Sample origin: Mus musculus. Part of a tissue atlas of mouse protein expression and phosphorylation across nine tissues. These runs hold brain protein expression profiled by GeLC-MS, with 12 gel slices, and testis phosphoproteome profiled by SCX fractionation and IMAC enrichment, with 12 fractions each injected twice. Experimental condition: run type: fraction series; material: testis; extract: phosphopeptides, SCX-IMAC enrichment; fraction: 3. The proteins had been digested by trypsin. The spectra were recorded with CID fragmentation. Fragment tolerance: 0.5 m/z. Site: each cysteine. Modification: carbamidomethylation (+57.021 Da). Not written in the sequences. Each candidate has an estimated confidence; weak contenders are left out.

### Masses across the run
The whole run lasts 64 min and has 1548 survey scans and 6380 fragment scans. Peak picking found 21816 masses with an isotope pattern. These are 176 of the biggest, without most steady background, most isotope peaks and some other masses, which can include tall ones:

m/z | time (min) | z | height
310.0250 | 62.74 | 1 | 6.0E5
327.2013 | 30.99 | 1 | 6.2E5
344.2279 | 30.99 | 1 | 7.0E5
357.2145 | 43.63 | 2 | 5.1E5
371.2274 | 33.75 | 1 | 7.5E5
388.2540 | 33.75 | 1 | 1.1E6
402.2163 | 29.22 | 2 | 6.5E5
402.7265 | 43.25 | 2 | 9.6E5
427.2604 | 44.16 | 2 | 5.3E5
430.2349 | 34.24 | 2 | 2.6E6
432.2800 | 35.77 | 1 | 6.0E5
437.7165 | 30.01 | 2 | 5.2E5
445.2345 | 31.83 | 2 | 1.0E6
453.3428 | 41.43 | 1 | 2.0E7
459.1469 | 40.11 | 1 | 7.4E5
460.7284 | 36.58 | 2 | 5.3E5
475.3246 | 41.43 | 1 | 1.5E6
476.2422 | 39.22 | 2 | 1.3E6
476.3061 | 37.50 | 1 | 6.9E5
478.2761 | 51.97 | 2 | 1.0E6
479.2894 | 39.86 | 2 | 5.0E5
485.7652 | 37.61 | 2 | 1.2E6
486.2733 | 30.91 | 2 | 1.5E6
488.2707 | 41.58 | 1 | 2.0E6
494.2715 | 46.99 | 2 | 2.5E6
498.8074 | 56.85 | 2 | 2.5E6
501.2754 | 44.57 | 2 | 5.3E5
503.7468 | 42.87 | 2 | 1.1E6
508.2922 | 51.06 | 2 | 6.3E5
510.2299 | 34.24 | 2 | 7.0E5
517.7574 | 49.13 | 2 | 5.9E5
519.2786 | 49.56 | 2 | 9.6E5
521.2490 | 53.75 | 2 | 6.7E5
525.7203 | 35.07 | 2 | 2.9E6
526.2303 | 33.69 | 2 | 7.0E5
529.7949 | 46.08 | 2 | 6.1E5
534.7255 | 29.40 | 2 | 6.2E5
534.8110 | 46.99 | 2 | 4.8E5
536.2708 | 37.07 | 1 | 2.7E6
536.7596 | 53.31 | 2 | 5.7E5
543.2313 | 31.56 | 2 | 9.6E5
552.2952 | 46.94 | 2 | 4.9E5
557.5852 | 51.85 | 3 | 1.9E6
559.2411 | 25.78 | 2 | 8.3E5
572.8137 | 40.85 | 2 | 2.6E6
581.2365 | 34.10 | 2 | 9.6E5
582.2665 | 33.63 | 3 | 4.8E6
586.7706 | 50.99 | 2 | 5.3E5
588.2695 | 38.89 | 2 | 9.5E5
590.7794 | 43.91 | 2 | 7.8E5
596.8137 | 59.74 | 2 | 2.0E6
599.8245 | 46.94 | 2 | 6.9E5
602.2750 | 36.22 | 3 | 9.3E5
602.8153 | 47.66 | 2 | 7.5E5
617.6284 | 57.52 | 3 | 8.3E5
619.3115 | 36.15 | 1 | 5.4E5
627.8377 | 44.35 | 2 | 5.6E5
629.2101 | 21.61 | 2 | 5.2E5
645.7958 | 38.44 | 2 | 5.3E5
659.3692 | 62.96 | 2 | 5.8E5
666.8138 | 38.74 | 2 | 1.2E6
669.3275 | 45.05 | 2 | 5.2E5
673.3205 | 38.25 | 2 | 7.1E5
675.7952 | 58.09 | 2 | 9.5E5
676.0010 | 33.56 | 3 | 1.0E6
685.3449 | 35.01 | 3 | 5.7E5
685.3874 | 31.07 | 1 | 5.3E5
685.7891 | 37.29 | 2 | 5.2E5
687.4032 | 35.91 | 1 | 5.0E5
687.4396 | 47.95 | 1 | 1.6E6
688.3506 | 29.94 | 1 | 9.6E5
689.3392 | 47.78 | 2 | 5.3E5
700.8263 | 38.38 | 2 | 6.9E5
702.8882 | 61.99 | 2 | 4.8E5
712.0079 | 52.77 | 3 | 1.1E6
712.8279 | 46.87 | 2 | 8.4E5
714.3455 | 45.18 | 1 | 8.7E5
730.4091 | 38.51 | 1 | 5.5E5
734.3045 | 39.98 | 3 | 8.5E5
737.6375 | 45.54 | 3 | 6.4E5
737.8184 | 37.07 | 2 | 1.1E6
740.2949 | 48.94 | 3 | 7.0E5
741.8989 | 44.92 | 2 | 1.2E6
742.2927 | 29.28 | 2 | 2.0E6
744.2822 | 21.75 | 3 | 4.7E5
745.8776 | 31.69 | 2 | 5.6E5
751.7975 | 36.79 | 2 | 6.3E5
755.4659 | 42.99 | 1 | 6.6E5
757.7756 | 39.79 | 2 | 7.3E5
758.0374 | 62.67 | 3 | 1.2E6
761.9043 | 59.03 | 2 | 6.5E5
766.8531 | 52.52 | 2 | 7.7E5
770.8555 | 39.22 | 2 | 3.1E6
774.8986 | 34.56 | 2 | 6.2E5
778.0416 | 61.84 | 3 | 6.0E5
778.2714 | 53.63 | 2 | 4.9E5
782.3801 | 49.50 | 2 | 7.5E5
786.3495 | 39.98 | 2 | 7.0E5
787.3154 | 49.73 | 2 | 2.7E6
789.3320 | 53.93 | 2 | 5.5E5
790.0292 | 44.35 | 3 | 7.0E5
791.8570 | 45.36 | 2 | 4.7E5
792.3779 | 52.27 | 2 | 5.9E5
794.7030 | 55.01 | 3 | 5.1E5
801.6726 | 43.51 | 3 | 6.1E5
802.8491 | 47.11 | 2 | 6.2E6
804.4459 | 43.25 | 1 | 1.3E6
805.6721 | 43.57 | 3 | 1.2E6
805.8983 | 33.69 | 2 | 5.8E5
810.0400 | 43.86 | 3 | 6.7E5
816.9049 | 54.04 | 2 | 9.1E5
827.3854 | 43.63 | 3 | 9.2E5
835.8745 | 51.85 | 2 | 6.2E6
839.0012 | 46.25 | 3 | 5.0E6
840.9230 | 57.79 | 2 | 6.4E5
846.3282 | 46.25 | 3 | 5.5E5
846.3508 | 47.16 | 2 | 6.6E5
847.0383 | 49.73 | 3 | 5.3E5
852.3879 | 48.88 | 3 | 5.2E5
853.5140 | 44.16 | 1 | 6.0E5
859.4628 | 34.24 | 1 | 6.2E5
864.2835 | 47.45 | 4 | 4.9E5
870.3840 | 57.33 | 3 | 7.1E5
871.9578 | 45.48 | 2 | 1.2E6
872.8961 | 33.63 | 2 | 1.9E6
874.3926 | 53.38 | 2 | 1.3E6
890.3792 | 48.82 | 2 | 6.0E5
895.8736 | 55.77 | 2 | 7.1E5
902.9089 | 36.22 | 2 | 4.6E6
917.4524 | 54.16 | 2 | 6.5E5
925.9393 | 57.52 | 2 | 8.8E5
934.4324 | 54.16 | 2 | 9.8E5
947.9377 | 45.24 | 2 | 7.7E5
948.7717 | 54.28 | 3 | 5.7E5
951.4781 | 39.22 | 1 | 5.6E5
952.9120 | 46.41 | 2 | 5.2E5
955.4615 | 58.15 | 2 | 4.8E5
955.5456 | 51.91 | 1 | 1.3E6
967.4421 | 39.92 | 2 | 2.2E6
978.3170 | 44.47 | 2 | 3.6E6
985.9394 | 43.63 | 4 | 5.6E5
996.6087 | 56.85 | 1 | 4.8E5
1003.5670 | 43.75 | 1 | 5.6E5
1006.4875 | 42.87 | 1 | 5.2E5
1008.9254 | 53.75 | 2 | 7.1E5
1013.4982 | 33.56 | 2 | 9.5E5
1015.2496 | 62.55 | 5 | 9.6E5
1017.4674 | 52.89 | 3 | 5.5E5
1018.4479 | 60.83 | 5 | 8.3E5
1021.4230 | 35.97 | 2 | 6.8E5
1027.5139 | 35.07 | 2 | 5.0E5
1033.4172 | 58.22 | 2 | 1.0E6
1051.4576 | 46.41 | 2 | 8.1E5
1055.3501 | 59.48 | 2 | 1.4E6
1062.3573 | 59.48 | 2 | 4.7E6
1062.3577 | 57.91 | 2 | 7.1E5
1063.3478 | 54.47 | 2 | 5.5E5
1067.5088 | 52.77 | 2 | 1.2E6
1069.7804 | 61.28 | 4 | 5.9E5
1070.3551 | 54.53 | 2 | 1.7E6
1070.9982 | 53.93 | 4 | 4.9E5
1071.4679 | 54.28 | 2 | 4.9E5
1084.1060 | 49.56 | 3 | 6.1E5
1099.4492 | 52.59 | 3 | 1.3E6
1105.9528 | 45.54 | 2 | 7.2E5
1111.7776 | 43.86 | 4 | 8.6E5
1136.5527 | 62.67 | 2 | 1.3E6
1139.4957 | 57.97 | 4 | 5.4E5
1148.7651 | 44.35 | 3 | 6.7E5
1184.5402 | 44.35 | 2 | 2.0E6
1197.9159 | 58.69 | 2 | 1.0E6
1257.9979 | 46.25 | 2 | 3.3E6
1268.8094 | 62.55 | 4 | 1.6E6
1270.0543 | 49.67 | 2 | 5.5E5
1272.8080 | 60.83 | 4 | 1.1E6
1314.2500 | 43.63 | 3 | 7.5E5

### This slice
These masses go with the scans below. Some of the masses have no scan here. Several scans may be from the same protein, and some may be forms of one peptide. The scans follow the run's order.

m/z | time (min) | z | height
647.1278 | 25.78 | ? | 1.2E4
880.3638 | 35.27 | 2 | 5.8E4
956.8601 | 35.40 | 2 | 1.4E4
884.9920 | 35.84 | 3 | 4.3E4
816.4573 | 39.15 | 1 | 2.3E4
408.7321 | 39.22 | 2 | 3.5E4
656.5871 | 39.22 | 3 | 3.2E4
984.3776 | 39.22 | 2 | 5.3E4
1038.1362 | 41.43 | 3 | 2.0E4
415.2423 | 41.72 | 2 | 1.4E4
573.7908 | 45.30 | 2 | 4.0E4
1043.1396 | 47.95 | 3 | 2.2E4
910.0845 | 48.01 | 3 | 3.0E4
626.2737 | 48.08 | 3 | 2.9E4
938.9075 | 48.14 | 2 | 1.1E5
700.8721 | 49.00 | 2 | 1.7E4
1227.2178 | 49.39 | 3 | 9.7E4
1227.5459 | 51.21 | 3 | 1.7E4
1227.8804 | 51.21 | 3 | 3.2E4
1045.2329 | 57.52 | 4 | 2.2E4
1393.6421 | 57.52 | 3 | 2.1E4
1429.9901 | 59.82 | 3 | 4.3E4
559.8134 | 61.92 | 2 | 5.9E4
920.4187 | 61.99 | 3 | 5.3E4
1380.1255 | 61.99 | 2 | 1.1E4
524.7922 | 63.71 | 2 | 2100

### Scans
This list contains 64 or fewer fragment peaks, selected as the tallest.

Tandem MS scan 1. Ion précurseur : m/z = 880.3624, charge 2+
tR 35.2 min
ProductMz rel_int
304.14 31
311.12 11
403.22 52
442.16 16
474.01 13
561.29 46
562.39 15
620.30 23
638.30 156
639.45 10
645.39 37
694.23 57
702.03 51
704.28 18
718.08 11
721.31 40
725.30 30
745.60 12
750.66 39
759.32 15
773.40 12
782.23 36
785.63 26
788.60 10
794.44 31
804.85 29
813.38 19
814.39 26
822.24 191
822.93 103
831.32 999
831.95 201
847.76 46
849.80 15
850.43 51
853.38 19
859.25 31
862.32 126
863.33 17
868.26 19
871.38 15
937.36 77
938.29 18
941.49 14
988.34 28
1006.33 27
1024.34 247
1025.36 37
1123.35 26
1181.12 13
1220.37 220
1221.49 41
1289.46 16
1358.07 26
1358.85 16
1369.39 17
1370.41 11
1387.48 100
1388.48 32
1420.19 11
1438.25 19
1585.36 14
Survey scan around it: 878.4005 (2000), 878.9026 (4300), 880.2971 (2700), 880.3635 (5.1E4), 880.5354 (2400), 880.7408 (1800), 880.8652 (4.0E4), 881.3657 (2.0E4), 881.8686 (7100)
Call: DGSIS(ph)PVSSECSAVER
Est. probability: 99%
Next best: -
Protein: Zinc finger and BTB domain-containing protein 44 (Zbtb44, Q8R0A2)
Fragment ions:
304.14  y2
403.22  y3
561.29  y5
721.31  y6
850.43  y7
937.36  y8
1024.34  y9
1123.35  y10
1220.37  y11
1387.48  y12
694.23  y12^2+
794.44  y14^2+
822.93  y15^2+
1006.33  y9-H2O
1289.46  y12-H3PO4
645.39  y12-H3PO4^2+
702.03  y13-H3PO4^2+
442.16  b5-H3PO4
638.30  b7-H3PO4
725.30  b8-H3PO4
941.49  b10-H3PO4
831.32  precursor-H3PO4^2+
562.39  y5 isotope
639.45  b7-H3PO4 isotope
938.29  y8 isotope
1025.36  y9 isotope
1221.49  y11 isotope
1388.48  y12 isotope

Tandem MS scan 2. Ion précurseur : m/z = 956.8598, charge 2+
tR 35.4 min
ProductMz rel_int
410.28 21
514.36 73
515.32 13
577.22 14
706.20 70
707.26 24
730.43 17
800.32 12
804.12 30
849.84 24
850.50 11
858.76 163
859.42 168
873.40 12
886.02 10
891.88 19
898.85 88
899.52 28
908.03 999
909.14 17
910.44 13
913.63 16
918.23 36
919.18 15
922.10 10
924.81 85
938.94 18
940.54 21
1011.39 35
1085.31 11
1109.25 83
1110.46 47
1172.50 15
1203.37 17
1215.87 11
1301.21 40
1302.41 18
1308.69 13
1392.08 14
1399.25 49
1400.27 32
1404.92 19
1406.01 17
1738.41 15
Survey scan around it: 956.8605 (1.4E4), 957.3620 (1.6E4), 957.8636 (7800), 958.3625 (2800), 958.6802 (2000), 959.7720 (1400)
Call: RAS(ph)IS(ph)EPS(ph)DTDPELR
Est. probability: 80%
Next best: -
Protein: Serine/threonine-protein kinase 11-interacting protein (Stk11ip, Q3TAA7), if the peptide is right
Fragment ions:
514.36  y4
1109.25  y9
804.12  b6
1399.25  b11
1011.39  y9-H3PO4
410.28  b4-H3PO4
577.22  b5-H3PO4
706.20  b6-H3PO4
1085.31  b9-H3PO4
1301.21  b11-H3PO4
908.03  precursor-H3PO4^2+
515.32  y4 isotope
707.26  b6-H3PO4 isotope
1302.41  b11-H3PO4 isotope
1400.27  b11 isotope

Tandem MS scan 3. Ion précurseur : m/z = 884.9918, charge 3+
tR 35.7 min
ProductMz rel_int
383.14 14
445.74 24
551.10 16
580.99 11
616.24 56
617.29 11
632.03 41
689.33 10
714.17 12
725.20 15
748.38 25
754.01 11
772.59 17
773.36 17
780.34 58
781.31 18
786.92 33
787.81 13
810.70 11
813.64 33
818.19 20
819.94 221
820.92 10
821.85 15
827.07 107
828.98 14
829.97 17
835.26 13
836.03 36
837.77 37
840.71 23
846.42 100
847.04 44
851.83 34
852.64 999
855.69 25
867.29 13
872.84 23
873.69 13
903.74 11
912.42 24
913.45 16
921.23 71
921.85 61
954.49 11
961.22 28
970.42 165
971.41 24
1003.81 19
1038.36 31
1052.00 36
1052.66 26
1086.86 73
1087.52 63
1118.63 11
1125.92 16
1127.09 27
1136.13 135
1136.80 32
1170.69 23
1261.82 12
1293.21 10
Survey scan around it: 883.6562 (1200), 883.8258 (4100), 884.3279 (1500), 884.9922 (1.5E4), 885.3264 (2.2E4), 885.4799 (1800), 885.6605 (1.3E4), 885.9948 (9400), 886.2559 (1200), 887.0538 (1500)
Call: TNS(ph)PAYS(ph)DIS(ph)DAGEDGEGKVDSAK
Est. probability: 85%
Next best: T(ph)NSPAYS(ph)DIS(ph)DAGEDGEGKVDSAK - 10%
The site of the modification is ambiguous.
Protein: Zinc finger protein 609 (Znf609, Q8BZ47)
Fragment ions, assuming the first:
445.74  y9^2+
632.03  y13^2+
970.42  y18^2+
1052.00  y19^2+
1136.13  y21^2+
780.34  y16-H3PO4^2+
1038.36  y20-H3PO4^2+
1086.86  y21-H3PO4^2+
1127.09  y21-H2O^2+
1170.69  y22-H3PO4^2+
616.24  b6-H3PO4
852.64  precursor-H3PO4^3+
617.29  b6-H3PO4 isotope

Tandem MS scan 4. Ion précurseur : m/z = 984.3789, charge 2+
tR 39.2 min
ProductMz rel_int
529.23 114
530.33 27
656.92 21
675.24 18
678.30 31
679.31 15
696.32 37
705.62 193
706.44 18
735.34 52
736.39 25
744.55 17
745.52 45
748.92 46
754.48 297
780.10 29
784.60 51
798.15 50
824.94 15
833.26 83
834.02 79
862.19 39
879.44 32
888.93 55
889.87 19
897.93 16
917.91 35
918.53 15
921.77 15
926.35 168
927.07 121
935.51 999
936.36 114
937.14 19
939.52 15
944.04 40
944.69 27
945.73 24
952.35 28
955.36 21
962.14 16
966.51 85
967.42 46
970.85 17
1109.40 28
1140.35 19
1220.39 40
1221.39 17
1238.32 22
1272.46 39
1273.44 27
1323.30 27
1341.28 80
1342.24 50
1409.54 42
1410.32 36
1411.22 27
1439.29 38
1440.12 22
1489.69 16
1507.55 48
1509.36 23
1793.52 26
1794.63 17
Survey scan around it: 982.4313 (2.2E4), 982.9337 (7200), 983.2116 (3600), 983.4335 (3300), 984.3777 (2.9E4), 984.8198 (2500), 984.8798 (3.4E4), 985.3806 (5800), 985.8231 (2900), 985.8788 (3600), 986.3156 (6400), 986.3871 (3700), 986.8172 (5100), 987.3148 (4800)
Call: (ac)-MEASPGDEFEHS(ph)PQER
Est. probability: 99%
Next best: -
Protein: Zinc finger protein 48 (Znf48, Q3US17)
Fragment ions:
529.23  y4
696.32  y5
833.26  y6
1109.40  y8
1238.32  y9
1507.55  y12
754.48  y12^2+
1272.46  b11
1439.29  b12
1793.52  b15
678.30  y5-H2O
735.34  y6-H3PO4
1140.35  y9-H3PO4
1220.39  y9-H2O
656.92  y11-H3PO4^2+
1409.54  y12-H3PO4
748.92  y13-H3PO4^2+
1341.28  b12-H3PO4
705.62  y11^2+ or y12-H3PO4^2+
935.51  precursor-H3PO4^2+
736.39  y6-H3PO4 isotope
1273.44  b11 isotope
1342.24  b12-H3PO4 isotope
1440.12  b12 isotope

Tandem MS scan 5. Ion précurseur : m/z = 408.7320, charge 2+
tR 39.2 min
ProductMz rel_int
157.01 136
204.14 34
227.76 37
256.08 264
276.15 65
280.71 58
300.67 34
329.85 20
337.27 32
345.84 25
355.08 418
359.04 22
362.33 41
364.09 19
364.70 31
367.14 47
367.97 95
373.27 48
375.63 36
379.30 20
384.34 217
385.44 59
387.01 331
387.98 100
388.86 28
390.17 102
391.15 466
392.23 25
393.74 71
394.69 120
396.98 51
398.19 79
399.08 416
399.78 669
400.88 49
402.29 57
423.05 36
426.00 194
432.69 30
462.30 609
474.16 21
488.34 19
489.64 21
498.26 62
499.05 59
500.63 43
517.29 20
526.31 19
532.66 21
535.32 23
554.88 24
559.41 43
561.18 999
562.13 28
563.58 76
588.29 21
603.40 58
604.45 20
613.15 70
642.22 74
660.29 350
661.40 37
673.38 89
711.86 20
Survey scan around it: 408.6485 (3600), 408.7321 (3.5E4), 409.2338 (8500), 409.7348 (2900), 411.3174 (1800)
Call: (carb)-LVVADTR
Est. probability: 85%
Next best: -
Protein: Ubiquitin-like modifier-activating enzyme 1 (Uba1, Q02053) (or a close relative)
Fragment ions:
276.15  y2
391.15  y3
462.30  y4
561.18  y5
660.29  y6
157.01  b1
256.08  b2
355.08  b3
642.22  b6
399.78  precursor-H2O^2+
392.23  y3 isotope
562.13  y5 isotope
661.40  y6 isotope

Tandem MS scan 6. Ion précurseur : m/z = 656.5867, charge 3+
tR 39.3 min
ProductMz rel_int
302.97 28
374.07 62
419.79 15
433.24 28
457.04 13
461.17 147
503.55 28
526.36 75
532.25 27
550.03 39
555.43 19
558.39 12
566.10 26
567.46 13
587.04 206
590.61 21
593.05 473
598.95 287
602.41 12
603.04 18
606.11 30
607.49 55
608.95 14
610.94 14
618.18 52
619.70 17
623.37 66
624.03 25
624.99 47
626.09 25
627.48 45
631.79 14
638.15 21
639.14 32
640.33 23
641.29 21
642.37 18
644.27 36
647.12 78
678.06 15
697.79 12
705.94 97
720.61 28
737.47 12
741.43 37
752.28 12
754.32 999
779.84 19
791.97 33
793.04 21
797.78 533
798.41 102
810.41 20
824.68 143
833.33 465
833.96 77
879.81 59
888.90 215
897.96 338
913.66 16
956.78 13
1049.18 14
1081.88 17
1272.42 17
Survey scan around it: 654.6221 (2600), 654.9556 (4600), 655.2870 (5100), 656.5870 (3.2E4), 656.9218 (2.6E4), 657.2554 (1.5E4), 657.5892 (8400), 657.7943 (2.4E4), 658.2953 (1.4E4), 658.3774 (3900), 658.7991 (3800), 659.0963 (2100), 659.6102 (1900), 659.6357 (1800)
Call: (ac)-MEASPGDEFEHS(ph)PQER
Est. probability: 99%
Next best: -
Protein: Zinc finger protein 48 (Znf48, Q3US17)
Fragment ions:
705.94  y11^2+
754.32  y12^2+
797.78  y13^2+
897.96  y15^2+
598.95  y15^3+
302.97  b2
374.07  b3
461.17  b4
593.05  y15-H2O^3+
833.33  y6 or y14^2+

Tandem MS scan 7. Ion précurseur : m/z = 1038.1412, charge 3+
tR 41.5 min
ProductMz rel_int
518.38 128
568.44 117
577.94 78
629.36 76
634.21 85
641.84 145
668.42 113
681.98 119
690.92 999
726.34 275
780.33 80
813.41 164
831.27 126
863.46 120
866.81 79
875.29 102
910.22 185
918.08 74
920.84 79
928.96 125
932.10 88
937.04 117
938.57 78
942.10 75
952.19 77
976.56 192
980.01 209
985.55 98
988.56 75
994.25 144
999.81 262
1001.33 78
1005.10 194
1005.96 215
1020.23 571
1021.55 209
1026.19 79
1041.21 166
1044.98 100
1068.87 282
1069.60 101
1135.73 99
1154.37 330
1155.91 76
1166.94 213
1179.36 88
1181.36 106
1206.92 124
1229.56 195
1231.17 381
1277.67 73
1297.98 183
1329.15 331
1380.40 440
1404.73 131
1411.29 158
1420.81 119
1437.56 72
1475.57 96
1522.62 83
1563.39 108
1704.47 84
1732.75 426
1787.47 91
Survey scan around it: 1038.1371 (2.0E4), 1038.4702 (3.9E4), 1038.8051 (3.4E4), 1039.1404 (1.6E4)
Call: (pyro)-QSEQPVKPVGPVMDDAAPEDSAS(ph)PVSQQR
Est. probability: 85%
Next best: -
Protein: TP53-binding protein 1 (Tp53bp1, P70399)
Fragment ions:
1154.37  y10
577.94  y10^2+
1380.40  y12
690.92  y12^2+
726.34  y13^2+
1522.62  y14
1068.87  y20^2+
1166.94  y22^2+
1231.17  y23^2+
1329.15  y25^2+
1001.33  y28^3+
780.33  b7
976.56  b9
1229.56  b12
1475.57  b14
831.27  b16^2+
1732.75  b17
866.81  b17^2+
980.01  b19^2+
1297.98  b25^2+
641.84  y12-H3PO4^2+
1020.23  y20-H3PO4^2+
1069.60  y21-H3PO4^2+
634.21  b6-H2O
1420.81  b28-H3PO4^2+

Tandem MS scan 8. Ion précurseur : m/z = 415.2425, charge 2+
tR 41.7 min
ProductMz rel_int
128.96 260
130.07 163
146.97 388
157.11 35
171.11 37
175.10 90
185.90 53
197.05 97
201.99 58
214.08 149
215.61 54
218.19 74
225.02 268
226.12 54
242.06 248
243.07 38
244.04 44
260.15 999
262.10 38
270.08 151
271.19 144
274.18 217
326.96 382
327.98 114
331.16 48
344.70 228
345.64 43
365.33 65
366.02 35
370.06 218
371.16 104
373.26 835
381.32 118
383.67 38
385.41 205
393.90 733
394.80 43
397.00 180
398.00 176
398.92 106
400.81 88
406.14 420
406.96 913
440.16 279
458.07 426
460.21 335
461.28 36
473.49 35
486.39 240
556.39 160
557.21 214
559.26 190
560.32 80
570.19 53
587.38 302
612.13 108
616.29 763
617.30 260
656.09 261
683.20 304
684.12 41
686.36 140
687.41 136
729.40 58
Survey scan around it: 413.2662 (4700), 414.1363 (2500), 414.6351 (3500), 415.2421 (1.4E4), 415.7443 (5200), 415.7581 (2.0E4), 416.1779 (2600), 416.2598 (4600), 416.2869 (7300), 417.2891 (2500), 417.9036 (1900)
Call: (carb)-GLGVEIAK
Est. probability: 75%
Next best: -
Protein: Ubiquitin-like modifier-activating enzyme 1 (Uba1, Q02053) (or a close relative), if the peptide is right
Fragment ions:
146.97  y1
218.19  y2
331.16  y3
460.21  y4
559.26  y5
616.29  y6
729.40  y7
365.33  y7^2+
214.08  b2
370.06  b4
612.13  b6
683.20  b7
128.96  y1-H2O
406.14  precursor-H2O^2+
406.96  precursor-NH3^2+
461.28  y4 isotope
560.32  y5 isotope
617.30  y6 isotope
684.12  b7 isotope

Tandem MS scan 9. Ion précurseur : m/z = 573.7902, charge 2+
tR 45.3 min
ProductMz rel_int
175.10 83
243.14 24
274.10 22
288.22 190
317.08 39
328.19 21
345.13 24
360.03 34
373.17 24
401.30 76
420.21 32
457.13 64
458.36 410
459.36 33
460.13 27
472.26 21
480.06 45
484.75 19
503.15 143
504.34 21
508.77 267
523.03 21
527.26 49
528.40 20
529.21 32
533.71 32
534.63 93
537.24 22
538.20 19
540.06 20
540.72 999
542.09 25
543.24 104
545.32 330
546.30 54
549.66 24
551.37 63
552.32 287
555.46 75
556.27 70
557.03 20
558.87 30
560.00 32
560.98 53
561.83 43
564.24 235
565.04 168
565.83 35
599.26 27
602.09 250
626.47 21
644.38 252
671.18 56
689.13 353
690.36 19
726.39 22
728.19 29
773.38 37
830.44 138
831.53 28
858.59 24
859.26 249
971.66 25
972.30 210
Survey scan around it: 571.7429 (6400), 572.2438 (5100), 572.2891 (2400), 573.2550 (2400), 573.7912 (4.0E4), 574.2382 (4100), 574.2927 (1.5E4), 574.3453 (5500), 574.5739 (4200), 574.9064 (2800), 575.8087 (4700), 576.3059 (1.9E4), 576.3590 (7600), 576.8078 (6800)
Call: (carb)-SGEGEVSGLLR
Est. probability: 90%
Next best: -
Protein: Transcription intermediary factor 1-beta (Trim28, Q62318)
Fragment ions:
175.10  y1
288.22  y2
401.30  y3
458.36  y4
545.32  y5
644.38  y6
773.38  y7
830.44  y8
508.77  y10^2+
317.08  b3
503.15  b5
602.09  b6
689.13  b7
859.26  b9
972.30  b10
527.26  y5-H2O
626.47  y6-H2O
671.18  b7-H2O
728.19  b8-H2O
459.36  y4 isotope
504.34  b5 isotope
546.30  y5 isotope
831.53  y8 isotope

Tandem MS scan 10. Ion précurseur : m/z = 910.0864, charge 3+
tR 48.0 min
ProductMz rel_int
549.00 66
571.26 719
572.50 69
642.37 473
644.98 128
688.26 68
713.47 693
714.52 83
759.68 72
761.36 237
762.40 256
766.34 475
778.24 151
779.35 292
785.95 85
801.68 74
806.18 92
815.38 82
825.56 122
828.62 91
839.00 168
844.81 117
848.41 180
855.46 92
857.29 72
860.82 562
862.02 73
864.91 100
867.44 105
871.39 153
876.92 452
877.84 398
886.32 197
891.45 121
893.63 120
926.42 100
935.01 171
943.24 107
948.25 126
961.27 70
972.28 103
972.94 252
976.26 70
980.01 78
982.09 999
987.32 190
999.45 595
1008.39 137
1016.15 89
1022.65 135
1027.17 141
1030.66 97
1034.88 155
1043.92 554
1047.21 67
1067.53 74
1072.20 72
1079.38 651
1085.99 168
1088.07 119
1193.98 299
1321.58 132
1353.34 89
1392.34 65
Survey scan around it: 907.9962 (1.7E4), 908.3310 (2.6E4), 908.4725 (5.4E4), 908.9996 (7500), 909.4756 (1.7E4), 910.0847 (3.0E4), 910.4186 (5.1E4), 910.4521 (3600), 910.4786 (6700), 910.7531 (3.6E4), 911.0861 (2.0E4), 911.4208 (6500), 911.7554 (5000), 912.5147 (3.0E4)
Call: ILDPDPDPPS(ph)PESPTETFAAPAEVR
Est. probability: 75%
Next best: ILDPDPDPPSPES(ph)PTETFAAPAEVR - 10%
The site of the modification is ambiguous.
Protein: Spindlin interactor and repressor of chromatin-binding protein (Spindoc, Q05AH6)
Fragment ions, assuming the first:
571.26  y5
642.37  y6
713.47  y7
860.82  y8
644.98  y12^2+
688.26  y13^2+
801.68  y15^2+
982.09  y18^2+
1088.07  y20^2+
1193.98  y22^2+
766.34  b7
935.01  b17^2+
1008.39  b18^2+
1043.92  b19^2+
999.45  b18-H2O^2+
1030.66  b20-H3PO4^2+ or y19-H2O^2+
1079.38  b20^2+ or b21-H3PO4^2+
714.52  y7 isotope

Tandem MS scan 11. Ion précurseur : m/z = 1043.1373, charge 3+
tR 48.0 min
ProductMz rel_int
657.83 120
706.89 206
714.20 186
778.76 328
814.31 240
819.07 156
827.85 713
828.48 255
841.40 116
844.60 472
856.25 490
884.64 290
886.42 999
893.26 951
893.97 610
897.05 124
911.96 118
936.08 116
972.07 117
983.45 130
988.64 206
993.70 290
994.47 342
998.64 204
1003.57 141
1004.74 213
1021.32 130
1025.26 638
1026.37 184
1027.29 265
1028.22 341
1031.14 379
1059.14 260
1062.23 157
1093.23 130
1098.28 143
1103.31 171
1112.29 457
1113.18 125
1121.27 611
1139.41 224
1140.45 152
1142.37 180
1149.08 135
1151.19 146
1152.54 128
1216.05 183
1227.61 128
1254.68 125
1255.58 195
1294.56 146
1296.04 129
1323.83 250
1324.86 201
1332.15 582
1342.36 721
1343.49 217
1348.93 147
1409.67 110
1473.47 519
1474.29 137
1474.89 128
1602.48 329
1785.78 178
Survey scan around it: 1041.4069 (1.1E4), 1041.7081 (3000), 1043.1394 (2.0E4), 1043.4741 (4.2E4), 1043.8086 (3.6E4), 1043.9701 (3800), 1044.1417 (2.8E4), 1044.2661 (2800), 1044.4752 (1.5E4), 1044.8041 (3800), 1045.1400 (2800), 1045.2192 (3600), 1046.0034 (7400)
Call: S(ph)PEHLGLPQSQSALEMPNGSTPGGPISSGSQ
Est. probability: 85%
Next best: -
Protein: Serine/threonine-protein phosphatase 6 regulatory subunit 1 (Ppp6r1, Q7TSI3)
Fragment ions:
886.42  y10
1342.36  y15
1473.47  y16
1602.48  y17
814.31  b7
706.89  b13^2+
827.85  b15^2+
1785.78  b16
998.64  b18^2+
1027.29  b19^2+
1332.15  b26^2+
1021.32  b9-H2O
1028.22  b10-H3PO4
657.83  b13-H3PO4^2+
778.76  b15-H3PO4^2+
844.60  b16-H3PO4^2+
1112.29  b21-H2O^2+
714.20  y8-H2O or b14-H3PO4^2+
1121.27  b21^2+ or b22-H3PO4^2+
1343.49  y15 isotope
1474.29  y16 isotope

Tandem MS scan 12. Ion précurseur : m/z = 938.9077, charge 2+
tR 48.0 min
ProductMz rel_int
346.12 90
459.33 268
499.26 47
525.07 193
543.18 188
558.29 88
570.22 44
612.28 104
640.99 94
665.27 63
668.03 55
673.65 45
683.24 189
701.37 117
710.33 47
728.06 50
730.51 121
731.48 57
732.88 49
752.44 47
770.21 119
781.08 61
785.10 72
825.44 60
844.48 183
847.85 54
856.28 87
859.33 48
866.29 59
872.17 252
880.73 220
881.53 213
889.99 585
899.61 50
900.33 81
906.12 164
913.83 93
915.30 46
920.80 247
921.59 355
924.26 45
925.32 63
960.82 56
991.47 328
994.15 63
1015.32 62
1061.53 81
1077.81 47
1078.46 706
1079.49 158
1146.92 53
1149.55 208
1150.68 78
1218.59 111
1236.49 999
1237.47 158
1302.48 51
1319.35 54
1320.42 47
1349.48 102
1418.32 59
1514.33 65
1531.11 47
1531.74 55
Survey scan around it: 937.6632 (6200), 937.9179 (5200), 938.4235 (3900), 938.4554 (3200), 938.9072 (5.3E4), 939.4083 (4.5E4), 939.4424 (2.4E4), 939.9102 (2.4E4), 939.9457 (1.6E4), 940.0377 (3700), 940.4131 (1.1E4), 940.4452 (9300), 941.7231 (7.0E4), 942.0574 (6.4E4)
Call: SS(ph)SDALSASFNGDVLGNR
Est. probability: 40%
Next best: SSS(ph)DALSASFNGDVLGNR - 35%; S(ph)SSDALSASFNGDVLGNR - 20%
The site of the modification is ambiguous.
Protein: Rho GTPase-activating protein 32 (Arhgap32, Q811P8)
Fragment ions, assuming the first:
346.12  y3
459.33  y4
558.29  y5
730.51  y7
844.48  y8
991.47  y9
1078.46  y10
1149.55  y11
1236.49  y12
1349.48  y13
640.99  b6
728.06  b7
1319.35  b13
1418.32  b14
1531.74  b15
1061.53  y10-NH3
1218.59  y12-H2O
543.18  b6-H3PO4
710.33  b7-H2O
701.37  b8-H3PO4
781.08  b8-H2O
1015.32  b10-H2O
1302.48  b13-NH3
889.99  precursor-H3PO4^2+
731.48  y7 isotope
1079.49  y10 isotope
1150.68  y11 isotope
1237.47  y12 isotope

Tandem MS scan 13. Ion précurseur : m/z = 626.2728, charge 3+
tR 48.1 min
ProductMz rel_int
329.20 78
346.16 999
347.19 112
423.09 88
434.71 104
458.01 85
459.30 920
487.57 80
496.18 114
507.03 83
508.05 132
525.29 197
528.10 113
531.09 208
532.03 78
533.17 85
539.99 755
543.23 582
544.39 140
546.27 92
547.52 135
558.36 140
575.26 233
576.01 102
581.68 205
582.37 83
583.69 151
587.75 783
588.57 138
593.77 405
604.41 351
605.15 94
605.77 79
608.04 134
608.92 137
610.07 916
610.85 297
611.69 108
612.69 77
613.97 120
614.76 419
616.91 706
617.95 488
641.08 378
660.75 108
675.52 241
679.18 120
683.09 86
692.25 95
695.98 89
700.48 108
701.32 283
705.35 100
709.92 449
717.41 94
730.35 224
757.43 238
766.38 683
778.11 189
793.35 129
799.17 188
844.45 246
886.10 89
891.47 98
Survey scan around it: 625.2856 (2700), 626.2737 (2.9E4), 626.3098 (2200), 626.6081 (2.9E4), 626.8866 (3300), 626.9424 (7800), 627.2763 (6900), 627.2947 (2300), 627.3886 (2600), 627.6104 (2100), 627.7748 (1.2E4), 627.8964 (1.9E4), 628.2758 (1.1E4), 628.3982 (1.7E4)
Call: SSS(ph)DALSASFNGDVLGNR
Est. probability: 35%
Next best: SS(ph)SDALSASFNGDVLGNR - 35%; S(ph)SSDALSASFNGDVLGNR - 25%
The site of the modification is ambiguous.
Protein: Rho GTPase-activating protein 32 (Arhgap32, Q811P8)
Fragment ions, assuming the first:
346.16  y3
459.30  y4
558.36  y5
730.35  y7
844.45  y8
496.18  y9^2+
539.99  y10^2+
575.26  y11^2+
675.52  y13^2+
528.10  b5
641.08  b6
799.17  b8
709.92  b14^2+
766.38  b15^2+
329.20  y3-NH3
543.23  b6-H3PO4
701.32  b8-H3PO4
525.29  b11-H3PO4^2+
717.41  b15-H3PO4^2+
593.77  precursor-H3PO4^3+
544.39  b6-H3PO4 isotope

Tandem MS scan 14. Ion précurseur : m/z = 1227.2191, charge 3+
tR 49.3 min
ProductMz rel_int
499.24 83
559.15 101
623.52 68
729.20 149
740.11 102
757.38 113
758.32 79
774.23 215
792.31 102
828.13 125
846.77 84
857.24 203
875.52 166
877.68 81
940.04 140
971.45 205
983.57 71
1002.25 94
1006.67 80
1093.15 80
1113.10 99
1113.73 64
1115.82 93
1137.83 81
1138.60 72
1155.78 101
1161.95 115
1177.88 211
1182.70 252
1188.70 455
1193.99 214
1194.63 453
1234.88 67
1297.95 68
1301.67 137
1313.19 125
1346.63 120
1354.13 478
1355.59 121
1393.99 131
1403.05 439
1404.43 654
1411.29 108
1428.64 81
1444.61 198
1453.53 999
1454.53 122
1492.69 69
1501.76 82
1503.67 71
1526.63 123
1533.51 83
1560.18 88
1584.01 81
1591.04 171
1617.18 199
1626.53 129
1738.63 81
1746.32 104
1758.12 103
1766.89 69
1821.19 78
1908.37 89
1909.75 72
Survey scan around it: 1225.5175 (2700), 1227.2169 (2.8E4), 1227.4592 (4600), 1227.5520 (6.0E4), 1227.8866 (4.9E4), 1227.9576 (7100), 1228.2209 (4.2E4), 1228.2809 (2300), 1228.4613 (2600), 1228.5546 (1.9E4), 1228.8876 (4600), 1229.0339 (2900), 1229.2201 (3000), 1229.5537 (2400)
Call: VAEFNNVTPLS(ph)EEEVTSVKDMS(ph)PSAETEAPLAK
Est. probability: 80%
Next best: VAEFNNVTPLS(ph)EEEVTSVKDMSPS(ph)AETEAPLAK - 10%
The site of the modification is ambiguous.
Protein: Microtubule-associated protein 4 (Map4, P27546)
Fragment ions, assuming the first:
499.24  y5
729.20  y7
1113.73  y11
877.68  y16^2+
971.45  y18^2+
1297.95  y23^2+
1403.05  y25^2+
1453.53  y26^2+
1503.67  y27^2+
1560.18  y28^2+
1617.18  y29^2+
774.23  b7
875.52  b8
1738.63  b15
1591.04  b28^2+
1182.70  y12-H3PO4
1428.64  y14-H3PO4
1404.43  y26-H3PO4^2+
1444.61  y26-H2O^2+
1746.32  y31-H2O^2+
757.38  b7-NH3
857.24  b8-H2O
1492.69  b13-H2O
1909.75  b17-NH3
1234.88  b22-H3PO4^2+
1758.12  b32-H2O^2+
828.13  y15^2+ or y16-H3PO4^2+
1354.13  y25-H3PO4^2+ or y24^2+
1411.29  b25^2+ or y13
1526.63  y14 or b27^2+
1626.53  b29^2+ or b30-H3PO4^2+
1194.63  precursor-H3PO4^3+

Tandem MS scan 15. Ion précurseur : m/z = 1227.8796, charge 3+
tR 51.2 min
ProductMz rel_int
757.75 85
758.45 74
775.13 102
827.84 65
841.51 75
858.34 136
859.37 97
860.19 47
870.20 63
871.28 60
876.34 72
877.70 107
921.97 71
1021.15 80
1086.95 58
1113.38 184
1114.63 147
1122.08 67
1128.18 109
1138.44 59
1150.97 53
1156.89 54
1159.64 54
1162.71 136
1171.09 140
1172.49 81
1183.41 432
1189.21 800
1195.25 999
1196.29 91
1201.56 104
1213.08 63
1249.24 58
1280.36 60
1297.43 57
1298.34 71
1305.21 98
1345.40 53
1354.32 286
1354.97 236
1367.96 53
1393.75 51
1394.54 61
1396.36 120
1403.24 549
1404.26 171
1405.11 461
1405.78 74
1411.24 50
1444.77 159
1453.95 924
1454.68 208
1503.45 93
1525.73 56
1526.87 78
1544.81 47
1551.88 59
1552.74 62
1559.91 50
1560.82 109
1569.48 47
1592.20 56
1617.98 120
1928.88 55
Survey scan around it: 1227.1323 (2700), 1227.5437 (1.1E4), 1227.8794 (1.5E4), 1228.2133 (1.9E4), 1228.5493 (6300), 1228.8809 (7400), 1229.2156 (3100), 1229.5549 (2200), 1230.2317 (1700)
Call: VAEFN(deam)NVTPLS(ph)EEEVTSVKDMS(ph)PSAETEAPLAK selected as M+1
Est. probability: 50%
Next best: VAEFNN(deam)VTPLS(ph)EEEVTSVKDMS(ph)PSAETEAPLAK selected as M+1 - 40%
Protein: Microtubule-associated protein 4 (Map4, P27546)
Fragment ions, assuming the first:
858.34  y8
1113.38  y11
1280.36  y12
827.84  y15^2+
877.70  y16^2+
1021.15  y19^2+
1354.97  y24^2+
1403.24  y25^2+
1453.95  y26^2+
1503.45  y27^2+
1559.91  y28^2+
1171.09  y31^3+
775.13  b7
876.34  b8
1249.24  y23-H3PO4^2+
1345.40  y24-H2O^2+
1405.11  y26-H3PO4^2+
1928.88  b18-H3PO4
1086.95  b20-H3PO4^2+
1617.98  y29^2+ or b29-H2O^2+
1195.25  precursor-H3PO4^3+
859.37  y8 isotope

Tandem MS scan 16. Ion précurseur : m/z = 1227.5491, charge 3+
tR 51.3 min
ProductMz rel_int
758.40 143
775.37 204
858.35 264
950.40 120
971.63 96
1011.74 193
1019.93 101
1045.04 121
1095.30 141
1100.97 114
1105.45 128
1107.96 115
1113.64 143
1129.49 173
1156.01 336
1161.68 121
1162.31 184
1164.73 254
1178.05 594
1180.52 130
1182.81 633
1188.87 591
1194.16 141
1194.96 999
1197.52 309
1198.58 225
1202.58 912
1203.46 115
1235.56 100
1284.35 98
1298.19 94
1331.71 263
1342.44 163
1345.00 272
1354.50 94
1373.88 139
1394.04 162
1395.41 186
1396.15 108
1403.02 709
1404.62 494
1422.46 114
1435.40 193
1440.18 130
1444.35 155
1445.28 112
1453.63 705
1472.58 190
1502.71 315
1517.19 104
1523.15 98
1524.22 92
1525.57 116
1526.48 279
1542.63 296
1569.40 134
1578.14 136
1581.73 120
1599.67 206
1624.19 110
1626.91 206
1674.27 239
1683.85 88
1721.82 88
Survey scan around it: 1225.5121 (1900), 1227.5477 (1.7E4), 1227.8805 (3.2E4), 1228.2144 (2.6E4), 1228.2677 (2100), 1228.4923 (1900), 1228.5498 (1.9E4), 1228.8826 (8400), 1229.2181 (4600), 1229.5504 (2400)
Call: VAEFN(deam)NVTPLSEEEVT(ph)SVKDMS(ph)PSAETEAPLAK
Est. probability: 45%
Next best: VAEFNN(deam)VTPLSEEEVT(ph)SVKDMS(ph)PSAETEAPLAK - 15%; VAEFNNVTPLS(ph)EEEVTSVKDMS(ph)PSAETEAPLAK selected as M+1 - 10%
Protein: Microtubule-associated protein 4 (Map4, P27546), if the peptide is right
Fragment ions, assuming the first:
858.35  y8
1113.64  y11
1526.48  y14
1298.19  y23^2+
1354.50  y24^2+
1403.02  y25^2+
1453.63  y26^2+
775.37  b7
1404.62  y26-H3PO4^2+
1235.56  b22-H3PO4^2+
1578.14  b29-H3PO4^2+
1011.74  y18^2+ or y19-H3PO4^2+
1542.63  b14-H2O or b28-H3PO4^2+
1626.91  b30-H3PO4^2+ or b29^2+
1194.96  precursor-H3PO4^3+

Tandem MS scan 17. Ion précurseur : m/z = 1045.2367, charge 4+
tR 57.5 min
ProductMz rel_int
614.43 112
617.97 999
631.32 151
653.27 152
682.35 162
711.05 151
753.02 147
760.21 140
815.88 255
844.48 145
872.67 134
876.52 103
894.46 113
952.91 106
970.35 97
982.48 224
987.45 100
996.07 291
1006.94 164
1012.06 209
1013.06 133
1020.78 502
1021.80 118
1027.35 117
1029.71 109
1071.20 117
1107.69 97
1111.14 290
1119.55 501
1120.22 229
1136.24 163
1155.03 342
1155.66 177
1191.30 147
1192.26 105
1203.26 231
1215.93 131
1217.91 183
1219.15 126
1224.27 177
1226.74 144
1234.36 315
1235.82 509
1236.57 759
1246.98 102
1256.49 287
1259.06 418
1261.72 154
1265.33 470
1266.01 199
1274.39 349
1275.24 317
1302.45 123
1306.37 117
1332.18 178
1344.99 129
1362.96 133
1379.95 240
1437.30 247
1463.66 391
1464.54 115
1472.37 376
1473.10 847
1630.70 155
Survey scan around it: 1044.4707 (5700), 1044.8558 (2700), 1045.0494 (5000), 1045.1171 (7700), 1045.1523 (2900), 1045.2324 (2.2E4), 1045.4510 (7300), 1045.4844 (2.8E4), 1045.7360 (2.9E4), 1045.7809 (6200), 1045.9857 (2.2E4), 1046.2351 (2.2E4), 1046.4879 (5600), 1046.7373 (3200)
Call: GQSTVPPCTAS(ph)PEPVKAAEQMSTLPIDAPS(ph)PLENLEQK
Est. probability: 65%
Next best: GQS(ph)TVPPCTASPEPVKAAEQMSTLPIDAPS(ph)PLENLEQK - 10%; GQST(ph)VPPCTASPEPVKAAEQMSTLPIDAPS(ph)PLENLEQK - 5%
The site of the modification is ambiguous.
Protein: Microtubule-associated protein 4 (Map4, P27546)
Fragment ions, assuming the first:
631.32  y5
760.21  y6
970.35  y8
1234.36  y10
617.97  y10^2+
653.27  y11^2+
711.05  y12^2+
1630.70  y14
815.88  y14^2+
872.67  y15^2+
894.46  b17^2+
1217.91  b23^2+
1379.95  b26^2+
1437.30  b27^2+
1473.10  b28^2+
982.48  b10-NH3
1463.66  b28-H2O^2+
1472.37  b29-H3PO4^2+
1274.39  b25-H3PO4^2+ or b24^2+
1344.99  y25-H3PO4^2+ or y24^2+
1020.78  precursor-H3PO4^4+

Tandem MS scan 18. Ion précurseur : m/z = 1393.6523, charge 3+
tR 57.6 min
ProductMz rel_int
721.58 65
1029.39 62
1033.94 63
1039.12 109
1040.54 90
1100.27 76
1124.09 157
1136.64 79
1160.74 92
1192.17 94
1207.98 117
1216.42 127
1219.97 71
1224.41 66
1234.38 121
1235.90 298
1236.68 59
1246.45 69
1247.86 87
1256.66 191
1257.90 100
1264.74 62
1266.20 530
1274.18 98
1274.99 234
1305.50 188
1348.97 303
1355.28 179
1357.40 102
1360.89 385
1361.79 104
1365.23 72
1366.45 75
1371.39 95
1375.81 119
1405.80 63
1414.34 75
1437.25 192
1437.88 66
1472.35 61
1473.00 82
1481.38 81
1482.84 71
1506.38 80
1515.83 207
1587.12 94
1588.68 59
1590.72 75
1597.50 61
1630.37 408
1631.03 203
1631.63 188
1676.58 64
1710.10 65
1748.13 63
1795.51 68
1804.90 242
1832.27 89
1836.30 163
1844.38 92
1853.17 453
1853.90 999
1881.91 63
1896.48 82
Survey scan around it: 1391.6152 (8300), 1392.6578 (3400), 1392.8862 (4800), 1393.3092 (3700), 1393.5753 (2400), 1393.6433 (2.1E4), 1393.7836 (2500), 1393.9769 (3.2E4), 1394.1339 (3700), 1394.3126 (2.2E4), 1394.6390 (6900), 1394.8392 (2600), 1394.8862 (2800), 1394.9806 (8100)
Call: GQSTVPPCTAS(ph)PEPVKAAEQMSTLPIDAPS(ph)PLENLEQK selected as M+1
Est. probability: 75%
Next best: GQSTVPPCT(ph)ASPEPVKAAEQMSTLPIDAPS(ph)PLENLEQK selected as M+1 - 10%
The site of the modification is ambiguous.
Protein: Microtubule-associated protein 4 (Map4, P27546)
Fragment ions, assuming the first:
1234.38  y10
1305.50  y11
1630.37  y14
1160.74  y20^2+
1804.90  y32^2+
1853.17  y33^2+
1235.90  y33^3+
1588.68  b15
1124.09  b21^2+
1274.99  b24^2+
1437.25  b27^2+
1473.00  b28^2+
1136.64  y10-H3PO4
1216.42  y10-H2O
1844.38  y33-H2O^2+
1274.18  b25-H3PO4^2+
1360.89  precursor-H3PO4^3+

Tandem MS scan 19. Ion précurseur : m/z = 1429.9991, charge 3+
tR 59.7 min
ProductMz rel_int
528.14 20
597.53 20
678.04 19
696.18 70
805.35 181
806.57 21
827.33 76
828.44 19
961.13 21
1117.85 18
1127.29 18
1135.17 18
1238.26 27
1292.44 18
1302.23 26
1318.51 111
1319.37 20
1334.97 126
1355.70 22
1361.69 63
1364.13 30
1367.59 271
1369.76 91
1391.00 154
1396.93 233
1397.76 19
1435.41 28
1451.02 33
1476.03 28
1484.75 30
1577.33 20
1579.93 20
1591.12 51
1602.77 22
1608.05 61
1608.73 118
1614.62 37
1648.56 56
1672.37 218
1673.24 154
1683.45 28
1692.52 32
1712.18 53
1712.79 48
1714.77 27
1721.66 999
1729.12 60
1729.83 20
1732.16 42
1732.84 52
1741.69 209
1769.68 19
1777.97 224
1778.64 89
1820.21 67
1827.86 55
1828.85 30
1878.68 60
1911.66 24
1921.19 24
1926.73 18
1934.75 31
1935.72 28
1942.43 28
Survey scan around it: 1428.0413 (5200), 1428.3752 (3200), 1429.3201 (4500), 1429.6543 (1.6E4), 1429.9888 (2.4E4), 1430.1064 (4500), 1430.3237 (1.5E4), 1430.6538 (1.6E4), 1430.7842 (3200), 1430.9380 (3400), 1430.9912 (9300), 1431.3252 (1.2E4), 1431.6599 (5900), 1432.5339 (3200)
Call: SVPTFTVIPEGPRS(ph)PS(ph)PLMVVDN(deam)EEEPMEGVPLEQYR selected as M+1
Est. probability: 75%
Next best: SVPTFTVIPEGPRS(ph)PS(ph)PLMVVDNEEEPMEGVPLEQYR selected as M+2 - 10%
A deamidated peptide is hard to tell from a heavier isotope of the unmodified one.
Protein: INO80 complex subunit B (Ino80b, Q99PT3)
Fragment ions, assuming the first:
805.35  y6
1318.51  y11
1238.26  y21^2+
1369.76  y23^2+
1608.73  y27^2+
1721.66  y29^2+
1777.97  y30^2+
1827.86  y31^2+
1878.68  y32^2+
1367.59  y35^3+
1911.66  b34^2+
1712.79  y29-H2O^2+
1714.77  b16-H3PO4
1484.75  b27-H3PO4^2+
1614.62  b29-H3PO4^2+
1732.84  b31-H2O^2+
1741.69  b31^2+ or b32-H3PO4^2+
1396.93  precursor-H3PO4^3+
1319.37  y11 isotope

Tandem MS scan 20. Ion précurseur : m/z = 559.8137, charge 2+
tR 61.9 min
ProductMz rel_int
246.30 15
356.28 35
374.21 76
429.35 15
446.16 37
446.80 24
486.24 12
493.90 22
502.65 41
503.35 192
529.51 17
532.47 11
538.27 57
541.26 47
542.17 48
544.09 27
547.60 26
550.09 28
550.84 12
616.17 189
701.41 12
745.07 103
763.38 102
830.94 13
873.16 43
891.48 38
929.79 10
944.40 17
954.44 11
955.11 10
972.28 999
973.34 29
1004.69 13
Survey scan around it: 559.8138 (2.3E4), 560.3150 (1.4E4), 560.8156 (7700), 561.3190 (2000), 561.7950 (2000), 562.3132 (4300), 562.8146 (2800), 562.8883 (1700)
Call: (carb)-ALQFLEQVK
Est. probability: 90%
Next best: -
Protein: T-complex protein 1 subunit zeta (Cct6a, P80317)
Fragment ions:
374.21  y3
763.38  y6
891.48  y7
446.16  y7^2+
745.07  b6
972.28  b8
493.90  y8-H2O^2+
503.35  y4 or b4
616.17  y5 or b5
973.34  b8 isotope

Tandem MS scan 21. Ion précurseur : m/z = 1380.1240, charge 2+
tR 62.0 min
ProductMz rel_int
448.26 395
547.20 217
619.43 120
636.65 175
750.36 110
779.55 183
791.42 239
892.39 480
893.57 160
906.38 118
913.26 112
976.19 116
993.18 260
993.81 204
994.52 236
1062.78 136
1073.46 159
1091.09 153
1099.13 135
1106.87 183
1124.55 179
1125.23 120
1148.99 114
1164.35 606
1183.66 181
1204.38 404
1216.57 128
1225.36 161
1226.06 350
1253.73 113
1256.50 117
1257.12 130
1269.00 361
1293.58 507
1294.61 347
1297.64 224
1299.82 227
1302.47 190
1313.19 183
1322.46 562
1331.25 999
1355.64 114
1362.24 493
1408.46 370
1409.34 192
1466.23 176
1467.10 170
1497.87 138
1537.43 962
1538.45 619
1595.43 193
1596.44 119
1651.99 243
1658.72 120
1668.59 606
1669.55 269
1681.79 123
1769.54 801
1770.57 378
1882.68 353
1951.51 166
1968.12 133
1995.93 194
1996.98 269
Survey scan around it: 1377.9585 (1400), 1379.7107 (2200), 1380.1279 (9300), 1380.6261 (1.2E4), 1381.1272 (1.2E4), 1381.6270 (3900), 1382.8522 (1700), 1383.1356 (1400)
Call: AAS(ph)PVEELLTMEDEGNSDMLVVTTK
Est. probability: 99%
Next best: -
Protein: Tax1-binding protein 1 homolog (Tax1bp1, Q3UKC1)
Fragment ions:
448.26  y4
547.20  y5
791.42  y7
906.38  y8
1164.35  y11
1293.58  y12
1408.46  y13
1537.43  y14
1668.59  y15
1769.54  y16
1882.68  y17
1995.93  y18
1062.78  y19^2+
1226.06  y22^2+
1091.09  b10
1466.23  b13
1595.43  b14
1216.57  y22-H2O^2+
892.39  b9-H3PO4
1073.46  b10-H2O
1124.55  b11-H3PO4
1204.38  b11-H2O
1951.51  b18-NH3
993.18  y9 or b10-H3PO4
1331.25  precursor-H3PO4^2+
893.57  b9-H3PO4 isotope
1294.61  y12 isotope
1409.34  y13 isotope
1467.10  b13 isotope
1538.45  y14 isotope
1596.44  b14 isotope
1669.55  y15 isotope
1770.57  y16 isotope
1996.98  y18 isotope

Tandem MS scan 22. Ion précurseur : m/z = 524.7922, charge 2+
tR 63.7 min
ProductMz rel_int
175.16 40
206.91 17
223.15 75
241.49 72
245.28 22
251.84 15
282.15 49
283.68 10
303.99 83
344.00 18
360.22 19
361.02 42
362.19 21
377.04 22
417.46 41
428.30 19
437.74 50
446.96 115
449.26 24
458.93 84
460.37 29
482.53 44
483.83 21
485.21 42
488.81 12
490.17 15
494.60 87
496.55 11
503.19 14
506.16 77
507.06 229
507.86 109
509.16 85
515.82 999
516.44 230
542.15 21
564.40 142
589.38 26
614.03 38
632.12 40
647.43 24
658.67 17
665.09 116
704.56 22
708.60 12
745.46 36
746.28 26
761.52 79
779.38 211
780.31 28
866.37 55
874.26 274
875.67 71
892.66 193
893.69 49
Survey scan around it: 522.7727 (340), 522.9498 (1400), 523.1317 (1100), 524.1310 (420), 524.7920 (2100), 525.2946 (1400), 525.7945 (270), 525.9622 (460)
Call: (carb)-LLNTFLER
Est. probability: 90%
Next best: -
Protein: Cytoplasmic dynein 1 heavy chain 1 (Dync1h1, Q9JHU4)
Fragment ions:
175.16  y1
303.99  y2
564.40  y4
665.09  y5
779.38  y6
892.66  y7
446.96  y7^2+
485.21  b4
632.12  b5
745.46  b6
874.26  b7
647.43  y5-H2O
515.82  precursor-H2O^2+
780.31  y6 isotope
893.69  y7 isotope

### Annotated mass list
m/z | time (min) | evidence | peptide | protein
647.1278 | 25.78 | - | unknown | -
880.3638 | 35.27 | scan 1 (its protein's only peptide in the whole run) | DGSIS(ph)PVSSECSAVER | Zbtb44 (rests on one peptide)
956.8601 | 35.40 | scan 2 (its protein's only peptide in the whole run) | RAS(ph)IS(ph)EPS(ph)DTDPELR (uncertain) | Stk11ip, if the peptide is right (rests on one peptide)
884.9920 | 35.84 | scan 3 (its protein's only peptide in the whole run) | TNS(ph)PAYS(ph)DIS(ph)DAGEDGEGKVDSAK (site uncertain) | Znf609 (rests on one peptide)
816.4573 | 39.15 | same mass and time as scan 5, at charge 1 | (carb)-LVVADTR | Uba1 (or a close relative)
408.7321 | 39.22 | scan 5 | (carb)-LVVADTR | Uba1 (or a close relative)
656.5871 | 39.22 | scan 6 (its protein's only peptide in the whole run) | (ac)-MEASPGDEFEHS(ph)PQER | Znf48 (rests on one peptide)
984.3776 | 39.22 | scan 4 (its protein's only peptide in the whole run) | (ac)-MEASPGDEFEHS(ph)PQER | Znf48 (rests on one peptide)
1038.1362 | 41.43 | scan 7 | (pyro)-QSEQPVKPVGPVMDDAAPEDSAS(ph)PVSQQR | Tp53bp1
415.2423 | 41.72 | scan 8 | (carb)-GLGVEIAK (uncertain) | Uba1 (or a close relative), if the peptide is right
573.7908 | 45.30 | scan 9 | (carb)-SGEGEVSGLLR | Trim28
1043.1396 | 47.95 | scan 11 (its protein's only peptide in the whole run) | S(ph)PEHLGLPQSQSALEMPNGSTPGGPISSGSQ | Ppp6r1 (rests on one peptide)
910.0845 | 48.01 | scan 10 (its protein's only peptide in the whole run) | ILDPDPDPPS(ph)PESPTETFAAPAEVR (site uncertain) | Spindoc (rests on one peptide)
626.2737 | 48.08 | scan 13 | SSS(ph)DALSASFNGDVLGNR (site uncertain) | Arhgap32
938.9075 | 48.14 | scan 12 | SS(ph)SDALSASFNGDVLGNR (site uncertain) | Arhgap32
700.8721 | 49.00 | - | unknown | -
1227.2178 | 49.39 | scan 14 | VAEFNNVTPLS(ph)EEEVTSVKDMS(ph)PSAETEAPLAK (site uncertain) | Map4
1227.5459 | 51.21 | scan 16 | VAEFN(deam)NVTPLSEEEVT(ph)SVKDMS(ph)PSAETEAPLAK (only a guess) | Map4, if the peptide is right
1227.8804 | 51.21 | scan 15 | VAEFN(deam)NVTPLS(ph)EEEVTSVKDMS(ph)PSAETEAPLAK selected as M+1 (uncertain) | Map4
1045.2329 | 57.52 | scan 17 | GQSTVPPCTAS(ph)PEPVKAAEQMSTLPIDAPS(ph)PLENLEQK (site uncertain) | Map4
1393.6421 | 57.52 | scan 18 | GQSTVPPCTAS(ph)PEPVKAAEQMSTLPIDAPS(ph)PLENLEQK selected as M+1 (site uncertain) | Map4
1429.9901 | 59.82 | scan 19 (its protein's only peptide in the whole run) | SVPTFTVIPEGPRS(ph)PS(ph)PLMVVDN(deam)EEEPMEGVPLEQYR selected as M+1 (uncertain) | Ino80b (rests on one peptide)
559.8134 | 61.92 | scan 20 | (carb)-ALQFLEQVK | Cct6a
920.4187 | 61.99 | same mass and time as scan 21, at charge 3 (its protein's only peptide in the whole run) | AAS(ph)PVEELLTMEDEGNSDMLVVTTK | Tax1bp1 (rests on one peptide)
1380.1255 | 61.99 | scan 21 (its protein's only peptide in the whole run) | AAS(ph)PVEELLTMEDEGNSDMLVVTTK | Tax1bp1 (rests on one peptide)
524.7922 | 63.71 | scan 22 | (carb)-LLNTFLER | Dync1h1

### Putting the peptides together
- Scans 14, 15, 17 and 18: 2 peptides of Microtubule-associated protein 4 (Map4, P27546). These scans cover residues 496-528 and 588-625 of its 1125 residues. Scan 16 may belong here too.